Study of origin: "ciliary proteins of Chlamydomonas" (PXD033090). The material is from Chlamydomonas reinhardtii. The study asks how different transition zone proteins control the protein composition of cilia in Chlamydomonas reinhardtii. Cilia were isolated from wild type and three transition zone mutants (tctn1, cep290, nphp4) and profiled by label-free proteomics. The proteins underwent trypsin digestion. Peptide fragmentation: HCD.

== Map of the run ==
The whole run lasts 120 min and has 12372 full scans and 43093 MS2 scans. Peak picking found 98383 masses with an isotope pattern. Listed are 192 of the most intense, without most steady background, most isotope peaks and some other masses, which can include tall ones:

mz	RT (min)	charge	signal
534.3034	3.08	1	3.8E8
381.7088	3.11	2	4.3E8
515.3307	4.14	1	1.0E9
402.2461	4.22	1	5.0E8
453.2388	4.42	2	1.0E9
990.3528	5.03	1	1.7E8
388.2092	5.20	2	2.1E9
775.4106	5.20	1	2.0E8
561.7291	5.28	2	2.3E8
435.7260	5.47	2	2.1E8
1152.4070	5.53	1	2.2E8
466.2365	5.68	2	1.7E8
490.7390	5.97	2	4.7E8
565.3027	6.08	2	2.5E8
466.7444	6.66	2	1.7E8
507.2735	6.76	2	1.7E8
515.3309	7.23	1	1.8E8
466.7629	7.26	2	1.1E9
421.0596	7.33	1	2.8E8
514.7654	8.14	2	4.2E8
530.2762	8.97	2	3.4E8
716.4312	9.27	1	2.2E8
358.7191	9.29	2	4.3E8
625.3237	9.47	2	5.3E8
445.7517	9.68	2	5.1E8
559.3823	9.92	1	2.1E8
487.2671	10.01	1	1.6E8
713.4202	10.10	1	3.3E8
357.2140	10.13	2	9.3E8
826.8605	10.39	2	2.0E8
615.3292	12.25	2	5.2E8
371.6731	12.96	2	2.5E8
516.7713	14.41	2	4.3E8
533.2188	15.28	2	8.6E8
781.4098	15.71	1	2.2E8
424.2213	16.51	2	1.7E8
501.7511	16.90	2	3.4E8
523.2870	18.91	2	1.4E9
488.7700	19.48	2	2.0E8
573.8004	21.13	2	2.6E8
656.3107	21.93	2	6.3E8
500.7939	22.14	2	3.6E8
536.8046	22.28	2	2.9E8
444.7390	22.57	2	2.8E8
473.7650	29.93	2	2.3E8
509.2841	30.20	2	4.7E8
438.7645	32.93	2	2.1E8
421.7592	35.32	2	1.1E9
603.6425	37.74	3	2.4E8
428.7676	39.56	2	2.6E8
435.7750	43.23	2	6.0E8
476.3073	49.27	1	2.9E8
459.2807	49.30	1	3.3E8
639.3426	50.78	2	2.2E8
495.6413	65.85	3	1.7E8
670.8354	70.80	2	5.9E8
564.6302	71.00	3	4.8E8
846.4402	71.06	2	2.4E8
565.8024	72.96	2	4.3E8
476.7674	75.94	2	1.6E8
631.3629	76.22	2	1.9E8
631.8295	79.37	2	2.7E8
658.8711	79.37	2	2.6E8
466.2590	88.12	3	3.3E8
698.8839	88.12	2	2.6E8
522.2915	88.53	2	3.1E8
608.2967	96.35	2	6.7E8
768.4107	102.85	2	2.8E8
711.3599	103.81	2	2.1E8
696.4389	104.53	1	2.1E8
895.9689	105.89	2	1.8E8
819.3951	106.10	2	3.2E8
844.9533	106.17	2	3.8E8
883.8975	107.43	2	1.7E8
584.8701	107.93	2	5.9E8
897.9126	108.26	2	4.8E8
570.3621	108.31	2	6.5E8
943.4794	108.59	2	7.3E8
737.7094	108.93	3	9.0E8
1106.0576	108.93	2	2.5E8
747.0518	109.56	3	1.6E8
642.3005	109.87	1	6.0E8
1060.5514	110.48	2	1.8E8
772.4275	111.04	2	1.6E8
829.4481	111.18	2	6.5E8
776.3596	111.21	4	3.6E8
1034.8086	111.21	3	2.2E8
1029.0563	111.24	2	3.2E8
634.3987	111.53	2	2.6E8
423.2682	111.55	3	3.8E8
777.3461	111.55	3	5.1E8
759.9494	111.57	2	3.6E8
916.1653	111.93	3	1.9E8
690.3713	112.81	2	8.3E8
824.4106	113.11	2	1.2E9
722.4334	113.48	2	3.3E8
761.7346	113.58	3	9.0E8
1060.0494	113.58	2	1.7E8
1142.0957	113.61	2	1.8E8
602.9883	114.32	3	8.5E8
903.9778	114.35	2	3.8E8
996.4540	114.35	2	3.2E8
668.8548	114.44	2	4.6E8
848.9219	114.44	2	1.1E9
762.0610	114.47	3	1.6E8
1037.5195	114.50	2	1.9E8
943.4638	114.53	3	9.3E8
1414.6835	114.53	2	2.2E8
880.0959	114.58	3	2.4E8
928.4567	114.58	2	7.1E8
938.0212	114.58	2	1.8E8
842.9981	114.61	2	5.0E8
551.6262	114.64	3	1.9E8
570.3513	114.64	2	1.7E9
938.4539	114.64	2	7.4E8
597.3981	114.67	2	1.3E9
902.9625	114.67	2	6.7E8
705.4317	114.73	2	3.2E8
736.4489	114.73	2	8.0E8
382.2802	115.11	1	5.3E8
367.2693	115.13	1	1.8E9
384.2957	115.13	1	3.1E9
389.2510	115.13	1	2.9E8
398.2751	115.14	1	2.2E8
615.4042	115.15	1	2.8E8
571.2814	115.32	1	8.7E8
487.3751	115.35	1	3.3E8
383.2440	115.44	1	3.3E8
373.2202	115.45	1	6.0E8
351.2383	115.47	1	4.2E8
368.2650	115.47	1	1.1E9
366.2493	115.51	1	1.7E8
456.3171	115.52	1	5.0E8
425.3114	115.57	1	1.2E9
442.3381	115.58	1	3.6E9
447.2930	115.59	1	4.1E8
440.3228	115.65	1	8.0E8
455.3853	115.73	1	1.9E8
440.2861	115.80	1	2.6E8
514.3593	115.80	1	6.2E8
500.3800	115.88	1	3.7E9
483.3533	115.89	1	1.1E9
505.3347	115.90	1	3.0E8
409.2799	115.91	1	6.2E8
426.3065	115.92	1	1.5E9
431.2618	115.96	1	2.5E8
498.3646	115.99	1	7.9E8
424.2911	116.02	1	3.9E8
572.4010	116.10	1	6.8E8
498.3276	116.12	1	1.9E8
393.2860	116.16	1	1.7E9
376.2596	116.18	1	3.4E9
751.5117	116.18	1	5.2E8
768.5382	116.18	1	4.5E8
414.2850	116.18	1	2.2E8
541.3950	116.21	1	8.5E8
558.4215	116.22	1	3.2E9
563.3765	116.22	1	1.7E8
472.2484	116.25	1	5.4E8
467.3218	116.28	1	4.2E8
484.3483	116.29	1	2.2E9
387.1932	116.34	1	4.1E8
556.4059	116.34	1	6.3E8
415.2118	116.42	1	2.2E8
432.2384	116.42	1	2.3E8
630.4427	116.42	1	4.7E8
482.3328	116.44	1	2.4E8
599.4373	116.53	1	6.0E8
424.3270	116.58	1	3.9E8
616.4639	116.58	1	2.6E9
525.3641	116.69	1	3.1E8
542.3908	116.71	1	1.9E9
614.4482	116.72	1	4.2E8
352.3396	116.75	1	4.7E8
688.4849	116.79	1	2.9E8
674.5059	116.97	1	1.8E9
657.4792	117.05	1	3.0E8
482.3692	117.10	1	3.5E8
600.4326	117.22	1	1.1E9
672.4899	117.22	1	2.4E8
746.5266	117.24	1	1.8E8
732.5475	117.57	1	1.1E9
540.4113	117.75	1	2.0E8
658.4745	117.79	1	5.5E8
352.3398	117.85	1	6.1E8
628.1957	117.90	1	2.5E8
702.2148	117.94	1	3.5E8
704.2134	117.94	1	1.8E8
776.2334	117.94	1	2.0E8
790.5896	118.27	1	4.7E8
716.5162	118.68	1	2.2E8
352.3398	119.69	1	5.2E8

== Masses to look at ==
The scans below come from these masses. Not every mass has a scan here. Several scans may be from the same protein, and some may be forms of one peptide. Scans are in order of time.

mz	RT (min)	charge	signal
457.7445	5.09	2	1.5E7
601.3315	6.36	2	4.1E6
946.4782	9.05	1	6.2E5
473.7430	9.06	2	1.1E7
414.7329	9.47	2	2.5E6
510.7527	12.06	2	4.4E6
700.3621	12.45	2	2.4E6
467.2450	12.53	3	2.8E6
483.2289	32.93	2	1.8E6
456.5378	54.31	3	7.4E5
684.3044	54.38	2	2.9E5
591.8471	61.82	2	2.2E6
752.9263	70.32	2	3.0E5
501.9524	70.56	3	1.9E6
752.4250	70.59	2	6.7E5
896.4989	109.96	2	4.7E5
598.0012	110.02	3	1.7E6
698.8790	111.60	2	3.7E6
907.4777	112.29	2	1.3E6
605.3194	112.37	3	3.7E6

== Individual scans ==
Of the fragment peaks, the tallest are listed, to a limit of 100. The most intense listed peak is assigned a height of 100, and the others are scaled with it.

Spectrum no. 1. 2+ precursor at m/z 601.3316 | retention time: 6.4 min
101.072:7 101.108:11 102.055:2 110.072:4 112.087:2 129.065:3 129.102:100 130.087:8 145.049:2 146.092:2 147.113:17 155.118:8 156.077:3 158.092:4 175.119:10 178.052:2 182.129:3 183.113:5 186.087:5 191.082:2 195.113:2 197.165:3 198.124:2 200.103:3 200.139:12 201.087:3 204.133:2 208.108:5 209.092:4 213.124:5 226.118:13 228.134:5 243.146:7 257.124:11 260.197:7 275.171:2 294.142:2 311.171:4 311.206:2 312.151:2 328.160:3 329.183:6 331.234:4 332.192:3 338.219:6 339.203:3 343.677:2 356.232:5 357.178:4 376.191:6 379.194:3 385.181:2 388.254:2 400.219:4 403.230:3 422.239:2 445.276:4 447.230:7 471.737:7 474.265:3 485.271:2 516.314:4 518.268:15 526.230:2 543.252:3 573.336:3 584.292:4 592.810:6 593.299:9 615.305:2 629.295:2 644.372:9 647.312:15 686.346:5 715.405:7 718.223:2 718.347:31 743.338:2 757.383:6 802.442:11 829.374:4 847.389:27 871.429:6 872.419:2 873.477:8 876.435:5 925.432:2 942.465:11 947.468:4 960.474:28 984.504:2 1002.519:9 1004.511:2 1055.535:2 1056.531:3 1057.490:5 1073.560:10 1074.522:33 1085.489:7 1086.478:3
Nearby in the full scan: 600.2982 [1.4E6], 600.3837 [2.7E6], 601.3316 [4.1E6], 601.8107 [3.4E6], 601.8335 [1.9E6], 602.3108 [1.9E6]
Best hit: KAEASAGAANAIK
Conf.: 0.99
Source protein: AAA+ ATPase domain-containing protein (CHLRE_02g107050v5, A0A2K3E2P7)
Matched peaks:
ion	m/z
y1-H2O	129.10
y1	147.11
b2	200.14
int AAN	257.12
y9	802.44
a1	101.11
b11	942.47
y12	1073.56
y11	1002.52
y7	644.37
y1-NH3	130.09
y10	873.48
y2	260.20
b11(2+)	471.74
y8	715.41
b9	757.38
b10	871.43
precursor-NH3(2+)	592.81
b3	329.18
b2-NH3	183.11
b8	686.35
b3-H2O	311.17
y3	331.23
y5	516.31
y4	445.28
b4	400.22
b2-H2O	182.13
int AANA	328.16
b9(2+)	379.19
int AGA	200.10
y12-NH3	1056.53
y11-H2O	984.50
b8(2+)	343.68
b11-NH3	925.43
immonium E	102.06
b7	615.31
Another precursor seems to contribute: KNLEAEAAGSGR/2 at m/z 601.81, with y1 175.12, b2 243.15, y4 376.19, y5 447.23, b4 485.27, y6 518.27, y7 647.31, y8 718.35, y9 847.39, y10 960.47, y11 1074.52

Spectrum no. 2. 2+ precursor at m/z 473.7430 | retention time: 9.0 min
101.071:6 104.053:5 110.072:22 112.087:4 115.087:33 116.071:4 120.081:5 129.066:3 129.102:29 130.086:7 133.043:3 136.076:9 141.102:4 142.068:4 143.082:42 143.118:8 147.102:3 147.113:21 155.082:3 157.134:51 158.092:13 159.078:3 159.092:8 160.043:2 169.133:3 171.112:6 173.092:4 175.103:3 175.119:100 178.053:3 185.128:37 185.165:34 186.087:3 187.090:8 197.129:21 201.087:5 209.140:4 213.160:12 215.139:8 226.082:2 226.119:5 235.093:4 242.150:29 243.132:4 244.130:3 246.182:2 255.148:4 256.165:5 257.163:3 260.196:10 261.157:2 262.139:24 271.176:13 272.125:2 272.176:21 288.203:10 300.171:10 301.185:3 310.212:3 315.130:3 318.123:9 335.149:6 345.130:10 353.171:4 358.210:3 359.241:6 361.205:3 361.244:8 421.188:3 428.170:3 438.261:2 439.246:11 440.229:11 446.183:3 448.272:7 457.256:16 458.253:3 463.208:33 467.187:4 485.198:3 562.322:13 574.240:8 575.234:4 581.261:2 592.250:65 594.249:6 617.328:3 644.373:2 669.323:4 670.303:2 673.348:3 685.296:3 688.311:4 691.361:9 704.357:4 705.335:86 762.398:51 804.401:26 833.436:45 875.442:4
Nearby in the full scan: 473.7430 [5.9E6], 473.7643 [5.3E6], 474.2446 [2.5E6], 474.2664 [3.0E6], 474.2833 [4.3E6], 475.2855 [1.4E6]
Best hit: AAVLEQC(+57.02)R
Conf.: 0.99
Source protein: AAA+ ATPase domain-containing protein (CHLRE_02g107050v5, A0A2K3E2P7)
Matched peaks:
ion	m/z
y1	175.12
y5	705.34
y4	592.25
b2	143.08
a2	115.09
y3	463.21
b3	242.15
y6	804.40
y1-NH3	158.09
y2-NH3	318.12
y4-H2O	574.24
y2	335.15
immonium Q	101.07
y7	875.44
y5(2+)	353.17
immonium R-NH3	112.09
y5-NH3	688.31
y3-NH3	446.18
immonium C(cam)	133.04

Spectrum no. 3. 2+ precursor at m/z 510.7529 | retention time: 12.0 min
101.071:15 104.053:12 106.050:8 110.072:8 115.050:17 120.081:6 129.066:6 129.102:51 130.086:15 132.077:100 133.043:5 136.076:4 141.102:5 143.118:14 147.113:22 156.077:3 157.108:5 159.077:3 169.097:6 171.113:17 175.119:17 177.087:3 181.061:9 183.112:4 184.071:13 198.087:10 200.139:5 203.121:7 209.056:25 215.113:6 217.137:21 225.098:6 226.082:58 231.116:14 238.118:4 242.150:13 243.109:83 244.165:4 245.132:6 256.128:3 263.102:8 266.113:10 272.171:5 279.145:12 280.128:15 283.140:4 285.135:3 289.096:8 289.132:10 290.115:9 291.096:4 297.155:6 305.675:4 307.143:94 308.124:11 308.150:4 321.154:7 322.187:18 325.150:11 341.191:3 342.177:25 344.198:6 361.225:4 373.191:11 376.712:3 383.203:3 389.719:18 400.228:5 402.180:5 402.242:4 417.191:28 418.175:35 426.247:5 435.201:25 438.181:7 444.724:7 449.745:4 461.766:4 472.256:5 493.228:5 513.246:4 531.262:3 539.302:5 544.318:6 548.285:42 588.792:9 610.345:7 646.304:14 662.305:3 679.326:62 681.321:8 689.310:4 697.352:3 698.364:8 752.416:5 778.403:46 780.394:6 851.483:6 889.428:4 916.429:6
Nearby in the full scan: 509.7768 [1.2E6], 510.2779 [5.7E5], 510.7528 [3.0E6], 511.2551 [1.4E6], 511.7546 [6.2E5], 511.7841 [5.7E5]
Best hit: NQVMLQC(+57.02)K
Conf.: 0.99
Source protein: AAA+ ATPase domain-containing protein (CHLRE_02g107050v5, A0A2K3E2P7)
Matched peaks:
ion	m/z
y2	307.14
b2	243.11
y5	679.33
b2-NH3	226.08
y1-H2O	129.10
y4	548.29
y3-NH3	418.18
y3-H2O	417.19
y3	435.20
b3	342.18
y1	147.11
int ML-CO	217.14
immonium Q	101.07
y1-NH3	130.09
int VM	231.12
int LQ	242.15
immonium M	104.05
b3-NH3	325.15
int MLQ	373.19
y2-H2O	289.13
y2-NH3	290.12
int QC(+57.02)	289.10
int VM-CO	203.12
a2	215.11
b2-H2O	225.10
int ML	245.13
int VML	344.20
immonium C(cam)	133.04
int LQC(+57.02)	402.18
int QVML	472.26
y7-NH3	889.43
y5-NH3	662.31
y4-NH3	531.26

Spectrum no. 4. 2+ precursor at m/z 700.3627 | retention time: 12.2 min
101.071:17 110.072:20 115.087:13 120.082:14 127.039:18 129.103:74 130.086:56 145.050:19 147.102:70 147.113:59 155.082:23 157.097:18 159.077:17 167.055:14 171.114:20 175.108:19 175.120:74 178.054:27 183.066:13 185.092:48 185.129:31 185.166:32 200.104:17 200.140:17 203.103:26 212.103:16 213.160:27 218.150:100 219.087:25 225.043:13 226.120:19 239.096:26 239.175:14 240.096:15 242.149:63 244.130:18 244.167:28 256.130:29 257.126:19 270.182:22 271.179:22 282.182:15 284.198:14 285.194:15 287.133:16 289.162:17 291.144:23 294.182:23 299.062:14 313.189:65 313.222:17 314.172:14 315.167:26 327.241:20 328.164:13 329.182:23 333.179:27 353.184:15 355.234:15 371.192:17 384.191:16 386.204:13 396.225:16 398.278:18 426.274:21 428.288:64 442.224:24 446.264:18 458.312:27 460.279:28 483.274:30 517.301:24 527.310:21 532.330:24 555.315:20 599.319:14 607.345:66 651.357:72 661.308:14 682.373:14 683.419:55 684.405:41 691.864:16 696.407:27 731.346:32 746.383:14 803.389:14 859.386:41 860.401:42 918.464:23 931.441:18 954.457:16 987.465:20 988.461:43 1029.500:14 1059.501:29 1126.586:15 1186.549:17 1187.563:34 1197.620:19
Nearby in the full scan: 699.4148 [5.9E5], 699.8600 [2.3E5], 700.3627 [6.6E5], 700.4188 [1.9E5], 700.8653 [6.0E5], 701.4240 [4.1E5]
Best hit: TTANSTQHLIDAK
Conf.: 0.99
Source protein: AAA+ ATPase domain-containing protein (CHLRE_02g107050v5, A0A2K3E2P7)
Matched peaks:
ion	m/z
y2	218.15
y1-H2O	129.10
y1	147.11
y1-NH3	130.09
b2-H2O	185.09
b3-H2O	256.13
y3	333.18
y6	696.41
b2	203.10
y3-H2O	315.17
immonium H	110.07
y11	1197.62
a2	175.11
y4	446.26
y2-H2O	200.14
immonium Q	101.07
b9	954.46
y10	1126.59
y11(2+)	599.32

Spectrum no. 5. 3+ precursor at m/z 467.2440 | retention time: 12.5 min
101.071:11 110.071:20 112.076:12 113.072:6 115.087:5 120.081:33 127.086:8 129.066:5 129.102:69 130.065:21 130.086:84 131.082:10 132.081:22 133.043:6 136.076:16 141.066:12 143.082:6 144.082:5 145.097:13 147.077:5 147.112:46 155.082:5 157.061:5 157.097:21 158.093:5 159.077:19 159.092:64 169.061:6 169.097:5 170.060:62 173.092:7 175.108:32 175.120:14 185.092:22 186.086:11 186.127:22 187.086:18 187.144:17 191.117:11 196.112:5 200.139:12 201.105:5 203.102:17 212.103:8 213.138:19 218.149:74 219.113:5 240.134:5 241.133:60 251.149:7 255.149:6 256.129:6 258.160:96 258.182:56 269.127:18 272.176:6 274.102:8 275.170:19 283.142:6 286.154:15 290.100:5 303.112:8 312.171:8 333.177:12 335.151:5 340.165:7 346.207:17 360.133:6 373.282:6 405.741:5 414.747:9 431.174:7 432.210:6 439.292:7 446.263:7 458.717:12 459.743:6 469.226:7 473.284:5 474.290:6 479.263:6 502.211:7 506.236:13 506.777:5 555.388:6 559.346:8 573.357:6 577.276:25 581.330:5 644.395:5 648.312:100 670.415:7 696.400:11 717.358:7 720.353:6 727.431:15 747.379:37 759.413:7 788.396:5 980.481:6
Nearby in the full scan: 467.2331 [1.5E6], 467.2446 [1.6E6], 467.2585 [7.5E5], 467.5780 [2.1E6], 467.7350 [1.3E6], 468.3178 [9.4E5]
Same neutral mass as scan 4, in a different charge state and at about the same time. The peaks in common include scan 4's b2, y1, y2, y3, y4 and y6.
Best hit: TTANSTQHLIDAK
Conf.: 0.99
Source protein: AAA+ ATPase domain-containing protein (CHLRE_02g107050v5, A0A2K3E2P7)
Matched peaks:
ion	m/z
y1-NH3	130.09
y2	218.15
y1-H2O	129.10
y1	147.11
a2	175.11
b2-H2O	185.09
immonium H	110.07
b2	203.10
y3	333.18
y2-H2O	200.14
immonium Q	101.07
y6	696.40
y5	559.35
b9-NH3(2+)	469.23
y4	446.26
int HLID	479.26
b3-H2O	256.13
y9(2+)	506.78
Another precursor seems to contribute: WVAAC(+57.02)AGAK/2 at m/z 467.23, with y3 275.17, b2 286.15, y4 346.21, y5 506.24, y6 577.28, y7 648.31, y8 747.38

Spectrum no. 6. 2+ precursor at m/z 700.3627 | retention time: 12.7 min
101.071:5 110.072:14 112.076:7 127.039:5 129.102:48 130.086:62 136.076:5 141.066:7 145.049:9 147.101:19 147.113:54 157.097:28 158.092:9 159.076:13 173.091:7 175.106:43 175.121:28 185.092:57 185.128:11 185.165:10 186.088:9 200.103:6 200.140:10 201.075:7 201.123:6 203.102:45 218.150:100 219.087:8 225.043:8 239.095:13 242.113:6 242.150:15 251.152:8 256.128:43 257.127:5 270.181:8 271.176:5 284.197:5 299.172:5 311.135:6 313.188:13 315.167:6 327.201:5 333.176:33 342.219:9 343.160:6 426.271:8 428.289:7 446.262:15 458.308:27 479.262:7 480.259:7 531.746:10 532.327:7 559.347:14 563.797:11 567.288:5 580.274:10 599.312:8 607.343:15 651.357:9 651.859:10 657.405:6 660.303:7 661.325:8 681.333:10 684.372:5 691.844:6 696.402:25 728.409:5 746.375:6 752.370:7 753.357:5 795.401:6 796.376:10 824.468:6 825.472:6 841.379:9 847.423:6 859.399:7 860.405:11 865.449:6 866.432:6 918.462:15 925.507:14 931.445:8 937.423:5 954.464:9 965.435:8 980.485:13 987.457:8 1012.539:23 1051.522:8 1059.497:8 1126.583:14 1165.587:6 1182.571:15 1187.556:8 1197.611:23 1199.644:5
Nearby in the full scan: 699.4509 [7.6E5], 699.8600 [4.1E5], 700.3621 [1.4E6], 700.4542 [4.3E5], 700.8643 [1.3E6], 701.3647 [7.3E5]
The same precursor as scan 4. The peaks in common include scan 4's y1, y2, y3, y4, y6, y10, y11 and y11(2+).
Best hit: TTANSTQHLIDAK
Conf.: 0.99
Source protein: AAA+ ATPase domain-containing protein (CHLRE_02g107050v5, A0A2K3E2P7)
Matched peaks:
ion	m/z
y2	218.15
y1-NH3	130.09
b2-H2O	185.09
y1	147.11
y1-H2O	129.10
b2	203.10
a2	175.11
b3-H2O	256.13
y3	333.18
y6	696.40
y9	1012.54
y11	1197.61
y4	446.26
b11	1182.57
y10	1126.58
immonium H	110.07
y8	925.51
y5	559.35
y10(2+)	563.80
y2-H2O	200.14
int AN-CO	158.09
b9	954.46
b8	841.38
int AN	186.09
int HL	251.15
y11(2+)	599.31
int TA	173.09
int HLID	479.26
int TQHL	480.26
y7+i	825.47
y3-H2O	315.17
precursor-NH3(2+)	691.84
y7	824.47
y2-NH3	201.12
immonium Q	101.07

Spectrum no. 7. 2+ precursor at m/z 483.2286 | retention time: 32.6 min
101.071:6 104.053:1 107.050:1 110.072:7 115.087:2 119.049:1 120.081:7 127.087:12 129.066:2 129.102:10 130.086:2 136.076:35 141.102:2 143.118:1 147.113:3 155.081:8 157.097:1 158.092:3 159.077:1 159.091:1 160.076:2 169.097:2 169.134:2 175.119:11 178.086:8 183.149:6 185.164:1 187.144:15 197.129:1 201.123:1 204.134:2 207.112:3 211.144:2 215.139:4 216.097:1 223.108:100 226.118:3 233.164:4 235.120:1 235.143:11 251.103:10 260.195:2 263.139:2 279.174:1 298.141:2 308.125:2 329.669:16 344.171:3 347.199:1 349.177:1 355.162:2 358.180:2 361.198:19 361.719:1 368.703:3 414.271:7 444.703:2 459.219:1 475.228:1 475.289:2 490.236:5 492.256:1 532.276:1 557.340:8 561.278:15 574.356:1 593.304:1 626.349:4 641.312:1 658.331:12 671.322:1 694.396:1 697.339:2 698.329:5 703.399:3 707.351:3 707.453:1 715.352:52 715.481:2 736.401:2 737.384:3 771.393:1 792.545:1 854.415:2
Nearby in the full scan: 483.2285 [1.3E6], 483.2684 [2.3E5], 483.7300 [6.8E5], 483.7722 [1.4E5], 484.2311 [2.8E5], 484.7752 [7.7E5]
Best hit: SYGPAEWR
Conf.: 0.99
Source protein: AAA+ ATPase domain-containing protein (CHLRE_02g107050v5, A0A2K3E2P7)
Matched peaks:
ion	m/z
a2	223.11
y6	715.35
immonium Y	136.08
y2	361.20
y5(2+)	329.67
y4	561.28
y5	658.33
int GP-CO	127.09
y1	175.12
b2	251.10
int GP	155.08
y3	490.24
y6-NH3	698.33
y2-NH3	344.17
int GPA	226.12
y1-NH3	158.09
int PA	169.10
b3	308.13
int PA-CO	141.10
y6(2+)	358.18
int GPAE	355.16
int PAE	298.14
y6-H2O	697.34
y6-H2O(2+)	349.18
immonium W	159.09

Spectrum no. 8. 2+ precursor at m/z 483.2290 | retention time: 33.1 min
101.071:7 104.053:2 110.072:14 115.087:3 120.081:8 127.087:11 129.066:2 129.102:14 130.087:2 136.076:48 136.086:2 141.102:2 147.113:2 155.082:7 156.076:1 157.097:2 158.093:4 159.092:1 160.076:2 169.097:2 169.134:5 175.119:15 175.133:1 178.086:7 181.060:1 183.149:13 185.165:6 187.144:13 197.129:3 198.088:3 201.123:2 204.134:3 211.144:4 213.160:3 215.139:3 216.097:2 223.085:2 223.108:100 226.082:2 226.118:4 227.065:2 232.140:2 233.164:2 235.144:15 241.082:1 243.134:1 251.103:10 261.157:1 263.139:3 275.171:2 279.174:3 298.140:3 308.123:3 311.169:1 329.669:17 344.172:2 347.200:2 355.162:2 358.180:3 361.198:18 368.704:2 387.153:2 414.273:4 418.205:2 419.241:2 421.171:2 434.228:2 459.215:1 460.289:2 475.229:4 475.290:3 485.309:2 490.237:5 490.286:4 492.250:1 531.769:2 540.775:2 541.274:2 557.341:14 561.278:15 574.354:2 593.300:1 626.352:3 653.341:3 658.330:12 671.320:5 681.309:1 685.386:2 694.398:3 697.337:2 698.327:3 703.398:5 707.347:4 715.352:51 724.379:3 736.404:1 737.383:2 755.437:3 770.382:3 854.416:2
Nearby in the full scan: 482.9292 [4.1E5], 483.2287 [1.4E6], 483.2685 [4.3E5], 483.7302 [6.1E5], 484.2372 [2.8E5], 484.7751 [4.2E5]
Same precursor as scan 7. Recurring here: scan 7's y1, y2, y3, y4, y5, y5(2+), y6 and y6(2+).
Best hit: SYGPAEWR
Conf.: 0.99
Source protein: AAA+ ATPase domain-containing protein (CHLRE_02g107050v5, A0A2K3E2P7)
Matched peaks:
ion	m/z
a2	223.11
y6	715.35
immonium Y	136.08
y2	361.20
y5(2+)	329.67
y4	561.28
y1	175.12
y5	658.33
int GP-CO	127.09
b2	251.10
int GP	155.08
y3	490.24
y1-NH3	158.09
int GPA	226.12
y6-NH3	698.33
y6(2+)	358.18
b3	308.12
int PAE	298.14
int PA	169.10
y2-NH3	344.17
y6-H2O	697.34
int PA-CO	141.10
int GPAE	355.16
immonium W	159.09

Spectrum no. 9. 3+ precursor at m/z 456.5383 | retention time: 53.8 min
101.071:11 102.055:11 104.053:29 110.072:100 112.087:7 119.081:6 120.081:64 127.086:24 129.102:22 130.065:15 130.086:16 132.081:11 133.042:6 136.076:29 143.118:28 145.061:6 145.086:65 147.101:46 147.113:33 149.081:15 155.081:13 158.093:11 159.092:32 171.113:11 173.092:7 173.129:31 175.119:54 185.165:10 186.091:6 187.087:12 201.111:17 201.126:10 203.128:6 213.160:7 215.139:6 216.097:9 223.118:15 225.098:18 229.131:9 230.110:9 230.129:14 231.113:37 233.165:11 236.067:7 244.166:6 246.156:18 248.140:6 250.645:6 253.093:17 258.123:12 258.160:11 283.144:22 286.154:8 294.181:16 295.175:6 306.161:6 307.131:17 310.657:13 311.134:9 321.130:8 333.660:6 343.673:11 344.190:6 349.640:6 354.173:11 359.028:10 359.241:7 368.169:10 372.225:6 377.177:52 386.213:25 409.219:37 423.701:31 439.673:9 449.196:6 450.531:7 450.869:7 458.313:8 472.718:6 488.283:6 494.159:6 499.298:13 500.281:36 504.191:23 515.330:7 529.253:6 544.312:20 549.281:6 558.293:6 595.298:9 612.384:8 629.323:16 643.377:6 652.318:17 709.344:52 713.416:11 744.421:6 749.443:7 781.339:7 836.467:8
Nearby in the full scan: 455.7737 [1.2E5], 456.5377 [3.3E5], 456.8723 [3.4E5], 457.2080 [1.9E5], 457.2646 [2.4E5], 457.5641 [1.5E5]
Best hit: QFMDHGGWYAR
Conf.: 0.99
Source protein: AAA+ ATPase domain-containing protein (CHLRE_02g107050v5, A0A2K3E2P7)
Matched peaks:
ion	m/z
immonium H	110.07
immonium F	120.08
y1	175.12
y6	709.34
y3	409.22
immonium W	159.09
y7(2+)	423.70
immonium M	104.05
immonium Y	136.08
b4-H2O	504.19
y2	246.16
y5	652.32
b2-H2O	258.12
y1-NH3	158.09
a1	101.07
y2-NH3	229.13
y4	595.30
b5-H2O(2+)	321.13
precursor-H2O(3+)+i	450.87
immonium R-NH3	112.09
precursor-H2O(3+)	450.53
b6-H2O(2+)	349.64
a2	248.14

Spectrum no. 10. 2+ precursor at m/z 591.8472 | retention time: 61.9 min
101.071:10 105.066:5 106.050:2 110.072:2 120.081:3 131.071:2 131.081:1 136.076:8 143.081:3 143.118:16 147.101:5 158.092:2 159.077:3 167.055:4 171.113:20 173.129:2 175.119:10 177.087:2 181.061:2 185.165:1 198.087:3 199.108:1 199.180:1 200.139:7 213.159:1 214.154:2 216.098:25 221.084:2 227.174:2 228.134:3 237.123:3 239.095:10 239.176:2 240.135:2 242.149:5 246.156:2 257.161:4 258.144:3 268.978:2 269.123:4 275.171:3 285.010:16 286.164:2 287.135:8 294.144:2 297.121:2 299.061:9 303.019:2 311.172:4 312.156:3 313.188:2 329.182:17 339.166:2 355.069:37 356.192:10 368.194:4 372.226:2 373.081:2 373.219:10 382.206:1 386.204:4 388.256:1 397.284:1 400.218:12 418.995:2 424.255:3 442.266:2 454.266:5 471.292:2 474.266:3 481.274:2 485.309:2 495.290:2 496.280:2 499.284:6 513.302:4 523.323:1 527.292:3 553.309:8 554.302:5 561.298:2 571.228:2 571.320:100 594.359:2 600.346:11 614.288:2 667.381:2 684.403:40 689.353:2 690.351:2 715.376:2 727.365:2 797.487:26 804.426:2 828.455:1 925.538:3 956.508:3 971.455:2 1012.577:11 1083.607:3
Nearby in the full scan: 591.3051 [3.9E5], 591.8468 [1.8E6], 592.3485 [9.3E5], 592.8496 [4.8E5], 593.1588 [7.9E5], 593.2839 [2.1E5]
Best hit: VASQLLPTPTR
Conf.: 0.99
Source protein: AAA+ ATPase domain-containing protein (CHLRE_02g107050v5, A0A2K3E2P7)
Matched peaks:
ion	m/z
y5	571.32
y6	684.40
y7	797.49
int SQ	216.10
b2	171.11
int SQL	329.18
a2	143.12
int ASQL	400.22
y9	1012.58
immonium Q	101.07
y3-NH3	356.19
y1	175.12
y3	373.22
int ASQ	287.14
y5-H2O	553.31
b5	499.28
int QL	242.15
y8-H2O(2+)	454.27
b4-H2O	368.19
b4	386.20
int ASQ-H2O	269.12
int SQL-H2O	311.17
y8	925.54
b3	258.14
int AS	159.08
y4	474.27
int SQ-H2O	198.09
y10	1083.61
int QL-CO	214.15
int SQLL	442.27
a5	471.29
b6-H2O	594.36
int LL	227.17
b5-H2O	481.27
y1-NH3	158.09
y6-NH3	667.38
y5(2+)	286.16
b3-H2O	240.14
int AS-CO	131.08
int LL-CO	199.18
int PT	199.11

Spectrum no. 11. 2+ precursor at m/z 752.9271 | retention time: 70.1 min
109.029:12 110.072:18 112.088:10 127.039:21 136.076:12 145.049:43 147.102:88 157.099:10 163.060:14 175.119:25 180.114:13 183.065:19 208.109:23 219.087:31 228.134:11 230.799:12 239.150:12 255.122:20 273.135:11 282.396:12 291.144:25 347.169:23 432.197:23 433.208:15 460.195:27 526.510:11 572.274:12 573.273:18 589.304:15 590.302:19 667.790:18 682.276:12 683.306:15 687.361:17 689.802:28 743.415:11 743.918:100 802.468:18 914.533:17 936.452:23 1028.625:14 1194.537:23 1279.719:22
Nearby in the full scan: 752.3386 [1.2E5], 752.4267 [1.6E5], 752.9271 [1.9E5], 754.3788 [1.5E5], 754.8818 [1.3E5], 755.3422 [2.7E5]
Best hit: QPGGHLLLVGVGGSGR picked at isotope +1
Conf.: 0.70
Source protein: AAA+ ATPase domain-containing protein (CHLRE_02g107050v5, A0A2K3E2P7), if the peptide is right
Matched peaks:
ion	m/z
precursor-NH3(2+)	743.92
b5-NH3	460.20
y1	175.12
b2-H2O	208.11
b6	590.30
b6-NH3	573.27
immonium H	110.07
y10	914.53
y5	433.21
y7	589.30
y7-NH3	572.27
precursor-H2O(2+)	743.42

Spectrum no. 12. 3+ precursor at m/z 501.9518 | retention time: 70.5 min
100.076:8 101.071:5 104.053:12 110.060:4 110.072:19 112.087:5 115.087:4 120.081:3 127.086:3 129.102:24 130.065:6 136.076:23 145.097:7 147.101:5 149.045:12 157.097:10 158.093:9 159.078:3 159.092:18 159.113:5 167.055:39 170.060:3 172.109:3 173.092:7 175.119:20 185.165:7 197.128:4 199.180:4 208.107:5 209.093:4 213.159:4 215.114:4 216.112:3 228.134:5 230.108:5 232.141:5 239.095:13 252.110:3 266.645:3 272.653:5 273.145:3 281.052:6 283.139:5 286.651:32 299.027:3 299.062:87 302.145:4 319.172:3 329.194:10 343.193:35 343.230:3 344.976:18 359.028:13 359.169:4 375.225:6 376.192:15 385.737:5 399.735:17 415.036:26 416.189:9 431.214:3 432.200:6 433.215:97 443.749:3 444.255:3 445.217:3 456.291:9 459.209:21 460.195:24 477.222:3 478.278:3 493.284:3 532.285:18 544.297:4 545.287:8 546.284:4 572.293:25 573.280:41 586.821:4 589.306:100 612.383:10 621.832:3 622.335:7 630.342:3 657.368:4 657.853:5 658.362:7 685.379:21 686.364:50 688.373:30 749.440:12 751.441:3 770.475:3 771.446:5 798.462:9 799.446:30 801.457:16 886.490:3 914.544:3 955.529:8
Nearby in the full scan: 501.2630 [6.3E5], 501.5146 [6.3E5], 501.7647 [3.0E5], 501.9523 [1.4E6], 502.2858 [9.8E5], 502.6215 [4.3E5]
Best hit: QPGGHLLLVGVGGSGR
Conf.: 0.99
Source protein: AAA+ ATPase domain-containing protein (CHLRE_02g107050v5, A0A2K3E2P7)
Matched peaks:
ion	m/z
y7	589.31
y5	433.22
b7-NH3	686.36
b6-NH3	573.28
b7-H2O(2+)	343.19
b6-H2O(2+)	286.65
b8-NH3	799.45
y8	688.37
b6-H2O	572.29
b5-NH3	460.20
int VG-CO	129.10
b5-H2O	459.21
b7-H2O	685.38
y1	175.12
immonium H	110.07
y6	532.29
b8-H2O(2+)	399.74
y9	801.46
y4	376.19
int VG	157.10
y5-NH3	416.19
b8-H2O	798.46
y1-NH3	158.09
b10-NH3	955.53
int LV-CO	185.17
b5-H2O(2+)	230.11
b3	283.14
a1	101.07
b2-H2O	208.11
y2	232.14
immonium R-NH3	112.09
y4-NH3	359.17
y2-NH3	215.11
y3-NH3	302.15
int LV	213.16
b2-NH3	209.09
y10	914.54
y3	319.17
y6(2+)	266.65
int GGH	252.11
b5	477.22

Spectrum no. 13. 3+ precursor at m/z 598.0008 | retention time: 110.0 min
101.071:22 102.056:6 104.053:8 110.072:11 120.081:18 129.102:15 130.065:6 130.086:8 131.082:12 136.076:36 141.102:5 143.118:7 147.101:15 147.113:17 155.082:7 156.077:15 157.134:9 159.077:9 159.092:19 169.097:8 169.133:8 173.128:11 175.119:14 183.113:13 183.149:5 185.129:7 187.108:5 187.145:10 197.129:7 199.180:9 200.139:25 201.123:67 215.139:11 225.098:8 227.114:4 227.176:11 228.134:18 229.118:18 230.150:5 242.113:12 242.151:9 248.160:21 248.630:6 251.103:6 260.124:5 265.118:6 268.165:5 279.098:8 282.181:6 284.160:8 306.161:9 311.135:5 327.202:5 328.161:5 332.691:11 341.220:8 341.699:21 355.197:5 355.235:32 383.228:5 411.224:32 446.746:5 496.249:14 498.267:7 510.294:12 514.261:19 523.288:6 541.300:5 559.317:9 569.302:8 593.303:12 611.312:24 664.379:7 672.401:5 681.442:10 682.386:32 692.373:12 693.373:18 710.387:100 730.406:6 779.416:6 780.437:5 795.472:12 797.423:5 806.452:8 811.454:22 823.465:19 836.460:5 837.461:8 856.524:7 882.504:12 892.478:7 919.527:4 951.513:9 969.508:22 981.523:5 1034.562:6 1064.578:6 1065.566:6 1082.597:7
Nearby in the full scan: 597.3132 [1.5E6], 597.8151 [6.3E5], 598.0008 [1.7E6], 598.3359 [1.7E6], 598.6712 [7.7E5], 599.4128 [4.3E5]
Best hit: ELRDPVISATLSVYTK
Conf.: 0.99
Source protein: AAA+ ATPase domain-containing protein (CHLRE_02g107050v5, A0A2K3E2P7)
Matched peaks:
ion	m/z
b6	710.39
int IS	201.12
immonium Y	136.08
b13-H2O(2+)	682.39
y3	411.22
b5	611.31
y9	969.51
y7	811.45
y2	248.16
b4	514.26
b7	823.47
y6-NH3	693.37
y1	147.11
y1-H2O	129.10
b4-H2O	496.25
int IS-H2O	183.11
int SA-CO	131.08
y8	882.50
b6-H2O	692.37
int SAT-H2O	242.11
a7	795.47
y4	510.29
b5-H2O	593.30
int IS-CO	173.13
a2	215.14
b5(2+)	306.16
int SA	159.08
y9-H2O	951.51
b7-NH3	806.45
int PV-CO	169.13
y1-NH3	130.09
int SV-H2O	169.10
int PV	197.13
b10	1082.60
b8-H2O	892.48
b10-H2O	1064.58
b4-H2O(2+)	248.63
b10-NH3	1065.57
a1	102.06
int YT	265.12
int SAT	260.12
int SV	187.11
b8-H2O(2+)	446.75
b9	981.52
y2-H2O	230.15

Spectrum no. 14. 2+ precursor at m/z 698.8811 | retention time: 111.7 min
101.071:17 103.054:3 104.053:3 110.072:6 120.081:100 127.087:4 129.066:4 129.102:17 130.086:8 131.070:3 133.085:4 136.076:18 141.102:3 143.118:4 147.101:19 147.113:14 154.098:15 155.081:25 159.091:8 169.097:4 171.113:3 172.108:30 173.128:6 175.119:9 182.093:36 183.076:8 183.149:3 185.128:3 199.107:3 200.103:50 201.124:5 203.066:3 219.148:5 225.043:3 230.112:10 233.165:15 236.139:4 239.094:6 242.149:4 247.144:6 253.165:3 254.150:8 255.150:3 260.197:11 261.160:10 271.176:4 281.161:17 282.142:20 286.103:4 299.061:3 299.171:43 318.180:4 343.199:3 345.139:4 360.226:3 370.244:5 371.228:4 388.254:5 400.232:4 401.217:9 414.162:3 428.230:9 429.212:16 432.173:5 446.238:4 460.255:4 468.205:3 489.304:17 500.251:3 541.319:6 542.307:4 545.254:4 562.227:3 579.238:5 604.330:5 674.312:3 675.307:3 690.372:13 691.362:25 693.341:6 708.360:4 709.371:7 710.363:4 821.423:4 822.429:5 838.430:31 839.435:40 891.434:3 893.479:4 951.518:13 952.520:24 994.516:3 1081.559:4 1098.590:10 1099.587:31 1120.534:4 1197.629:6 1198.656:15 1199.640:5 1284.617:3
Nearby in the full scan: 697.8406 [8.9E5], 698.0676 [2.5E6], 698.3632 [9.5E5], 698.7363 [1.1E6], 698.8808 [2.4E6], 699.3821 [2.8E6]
Best hit: QAVFLFSDTQIK
Conf.: 0.99
Source protein: AAA+ ATPase domain-containing protein (CHLRE_02g107050v5, A0A2K3E2P7)
Matched peaks:
ion	m/z
immonium F	120.08
b2	200.10
b3	299.17
b2-H2O	182.09
y7	838.43
a2	172.11
y6	691.36
b3-NH3	282.14
b3-H2O	281.16
y1-H2O	129.10
y4	489.30
a1	101.07
b4-NH3	429.21
int FL-CO	233.17
y1	147.11
y8	951.52
y2	260.20
y9	1098.59
int FL	261.16
int TQ	230.11
b4-H2O	428.23
y1-NH3	130.09
b2-NH3	183.08
int VF	247.14
y5	604.33
y3-H2O	370.24
y3	388.25
int SDTQ	432.17
int VF-CO	219.15
int AVF	318.18
b10-NH3	1120.53
y3-NH3	371.23
y9-NH3	1081.56
int QI	242.15
b4	446.24
int DTQ	345.14
int AV-CO	143.12
a3	271.18
int TQI	343.20
int VFL	360.23
int AV	171.11
int SD	203.07

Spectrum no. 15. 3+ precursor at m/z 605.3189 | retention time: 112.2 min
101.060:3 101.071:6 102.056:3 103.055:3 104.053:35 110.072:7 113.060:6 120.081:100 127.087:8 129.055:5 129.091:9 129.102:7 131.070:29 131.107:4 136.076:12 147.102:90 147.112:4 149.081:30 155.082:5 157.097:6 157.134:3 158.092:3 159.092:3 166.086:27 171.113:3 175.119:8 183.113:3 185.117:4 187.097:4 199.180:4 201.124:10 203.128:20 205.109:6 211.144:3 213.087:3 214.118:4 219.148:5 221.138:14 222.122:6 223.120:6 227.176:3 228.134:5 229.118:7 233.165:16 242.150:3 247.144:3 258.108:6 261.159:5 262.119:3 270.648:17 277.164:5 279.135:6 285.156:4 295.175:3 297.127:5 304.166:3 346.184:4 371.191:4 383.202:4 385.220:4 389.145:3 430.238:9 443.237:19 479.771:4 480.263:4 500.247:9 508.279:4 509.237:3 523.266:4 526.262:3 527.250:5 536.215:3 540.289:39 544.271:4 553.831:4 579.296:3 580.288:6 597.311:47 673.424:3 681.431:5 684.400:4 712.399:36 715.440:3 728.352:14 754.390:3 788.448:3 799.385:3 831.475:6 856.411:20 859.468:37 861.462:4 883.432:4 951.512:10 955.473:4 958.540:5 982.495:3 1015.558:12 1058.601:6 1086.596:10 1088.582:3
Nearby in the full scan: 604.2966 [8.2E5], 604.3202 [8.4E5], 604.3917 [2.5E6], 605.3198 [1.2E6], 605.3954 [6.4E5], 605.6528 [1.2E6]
Best hit: RLDDVLFVGAMGPPGGGR
Conf.: 0.99
Source protein: AAA+ ATPase domain-containing protein (CHLRE_02g107050v5, A0A2K3E2P7)
Matched peaks:
ion	m/z
immonium F	120.08
y7	597.31
y6	540.29
b7	859.47
b6	712.40
immonium M	104.05
y10	856.41
y5	443.24
y6(2+)	270.65
int LF-CO	233.17
y8	728.35
b9	1015.56
b10	1086.60
int LD-CO	201.12
b4	500.25
b7(2+)	430.24
b2-NH3(2+)	127.09
y1	175.12
int LD	229.12
int VG-CO	129.10
a7	831.48
int VG	157.10
y5(2+)	222.12
y7-NH3	580.29
a10	1058.60
int LF	261.16
int GP	155.08
b8	958.54
int VGA	228.13
int FV-CO	219.15
b8(2+)	479.77
y4	346.18
a6	684.40
b9(2+)	508.28
b3	385.22
y6-NH3	523.27
y11	955.47
int FVG	304.17
y9	799.39
int FV	247.14
b15-H2O(2+)	754.39
y1-NH3	158.09

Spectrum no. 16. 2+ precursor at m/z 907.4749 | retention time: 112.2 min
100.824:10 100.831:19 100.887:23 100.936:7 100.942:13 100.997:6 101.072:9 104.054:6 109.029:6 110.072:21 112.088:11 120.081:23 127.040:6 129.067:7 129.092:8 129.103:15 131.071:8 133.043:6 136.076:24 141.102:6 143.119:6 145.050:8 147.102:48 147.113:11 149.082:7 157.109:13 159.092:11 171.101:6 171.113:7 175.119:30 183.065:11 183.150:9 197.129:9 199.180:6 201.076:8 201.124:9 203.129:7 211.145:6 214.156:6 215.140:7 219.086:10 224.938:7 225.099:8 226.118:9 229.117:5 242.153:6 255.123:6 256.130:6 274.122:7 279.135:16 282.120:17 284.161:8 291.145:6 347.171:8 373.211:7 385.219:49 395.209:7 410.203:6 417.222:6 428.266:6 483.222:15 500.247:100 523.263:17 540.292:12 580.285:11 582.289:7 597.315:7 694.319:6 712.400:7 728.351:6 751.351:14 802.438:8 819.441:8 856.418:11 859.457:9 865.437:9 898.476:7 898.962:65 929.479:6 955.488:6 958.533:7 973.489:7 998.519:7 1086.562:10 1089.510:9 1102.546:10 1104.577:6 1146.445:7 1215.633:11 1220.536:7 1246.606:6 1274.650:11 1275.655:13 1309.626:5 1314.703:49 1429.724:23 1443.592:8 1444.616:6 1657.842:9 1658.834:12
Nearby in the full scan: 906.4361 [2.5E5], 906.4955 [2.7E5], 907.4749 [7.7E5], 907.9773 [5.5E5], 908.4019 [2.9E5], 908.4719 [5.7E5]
The same neutral mass as scan 15, at another charge and at about the same time. Shared peaks include scan 15's b7, b8, y1, y6, y7, y8, y10 and y11.
Best hit: RLDDVLFVGAMGPPGGGR
Conf.: 0.99
Source protein: AAA+ ATPase domain-containing protein (CHLRE_02g107050v5, A0A2K3E2P7)
Matched peaks:
ion	m/z
b4	500.25
precursor-NH3(2+)	898.96
b3	385.22
y14	1314.70
y1	175.12
y15	1429.72
immonium F	120.08
y6-NH3	523.26
b4-NH3	483.22
y1-H2O	157.11
b12+i	1275.66
y6	540.29
y17+i	1658.83
b12	1274.65
y7-NH3	580.29
y10	856.42
immonium R-NH3	112.09
y13	1215.63
y12	1102.55
int GA-CO	101.07
b7	859.46
y17	1657.84
int LD-CO	201.12
b9-NH3	998.52
y7	597.32
b8	958.53
b5-NH3	582.29
b6	712.40
precursor-H2O(2+)	898.48
int GA	129.07
immonium M	104.05
y8	728.35
y11	955.49
int LD	229.12

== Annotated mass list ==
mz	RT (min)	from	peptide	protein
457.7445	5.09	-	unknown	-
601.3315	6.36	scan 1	KAEASAGAANAIK	AAA+ ATPase domain-containing protein (A0A2K3E2P7)
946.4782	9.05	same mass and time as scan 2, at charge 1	AAVLEQC(+57.02)R	AAA+ ATPase domain-containing protein (A0A2K3E2P7)
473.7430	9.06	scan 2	AAVLEQC(+57.02)R	AAA+ ATPase domain-containing protein (A0A2K3E2P7)
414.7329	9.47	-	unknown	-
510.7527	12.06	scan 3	NQVMLQC(+57.02)K	AAA+ ATPase domain-containing protein (A0A2K3E2P7)
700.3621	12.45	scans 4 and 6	TTANSTQHLIDAK	AAA+ ATPase domain-containing protein (A0A2K3E2P7)
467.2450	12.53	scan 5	TTANSTQHLIDAK	AAA+ ATPase domain-containing protein (A0A2K3E2P7)
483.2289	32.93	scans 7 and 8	SYGPAEWR	AAA+ ATPase domain-containing protein (A0A2K3E2P7)
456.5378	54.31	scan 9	QFMDHGGWYAR	AAA+ ATPase domain-containing protein (A0A2K3E2P7)
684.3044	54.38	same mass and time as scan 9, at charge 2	QFMDHGGWYAR	AAA+ ATPase domain-containing protein (A0A2K3E2P7)
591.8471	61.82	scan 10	VASQLLPTPTR	AAA+ ATPase domain-containing protein (A0A2K3E2P7)
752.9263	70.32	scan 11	QPGGHLLLVGVGGSGR picked at isotope +1 (uncertain)	AAA+ ATPase domain-containing protein (A0A2K3E2P7), if the peptide is right
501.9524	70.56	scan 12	QPGGHLLLVGVGGSGR	AAA+ ATPase domain-containing protein (A0A2K3E2P7)
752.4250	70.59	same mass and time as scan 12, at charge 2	QPGGHLLLVGVGGSGR	AAA+ ATPase domain-containing protein (A0A2K3E2P7)
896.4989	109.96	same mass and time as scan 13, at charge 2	ELRDPVISATLSVYTK	AAA+ ATPase domain-containing protein (A0A2K3E2P7)
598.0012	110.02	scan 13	ELRDPVISATLSVYTK	AAA+ ATPase domain-containing protein (A0A2K3E2P7)
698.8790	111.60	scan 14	QAVFLFSDTQIK	AAA+ ATPase domain-containing protein (A0A2K3E2P7)
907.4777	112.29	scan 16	RLDDVLFVGAMGPPGGGR	AAA+ ATPase domain-containing protein (A0A2K3E2P7)
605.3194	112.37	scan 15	RLDDVLFVGAMGPPGGGR	AAA+ ATPase domain-containing protein (A0A2K3E2P7)

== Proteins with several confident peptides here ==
- Scans 1, 2, 3, 4, 5, 6, 7, 8, 9, 10, 12, 13, 14, 15 and 16: 11 peptides of AAA+ ATPase domain-containing protein (CHLRE_02g107050v5, A0A2K3E2P7). These scans cover residues 2134-2146, 2189-2199, 2205-2222, 2269-2295, 2463-2478, 2501-2508, 2524-2535, 2562-2569, 2656-2663 and 2779-2791 of its 4185 residues. Scan 11 may belong here too.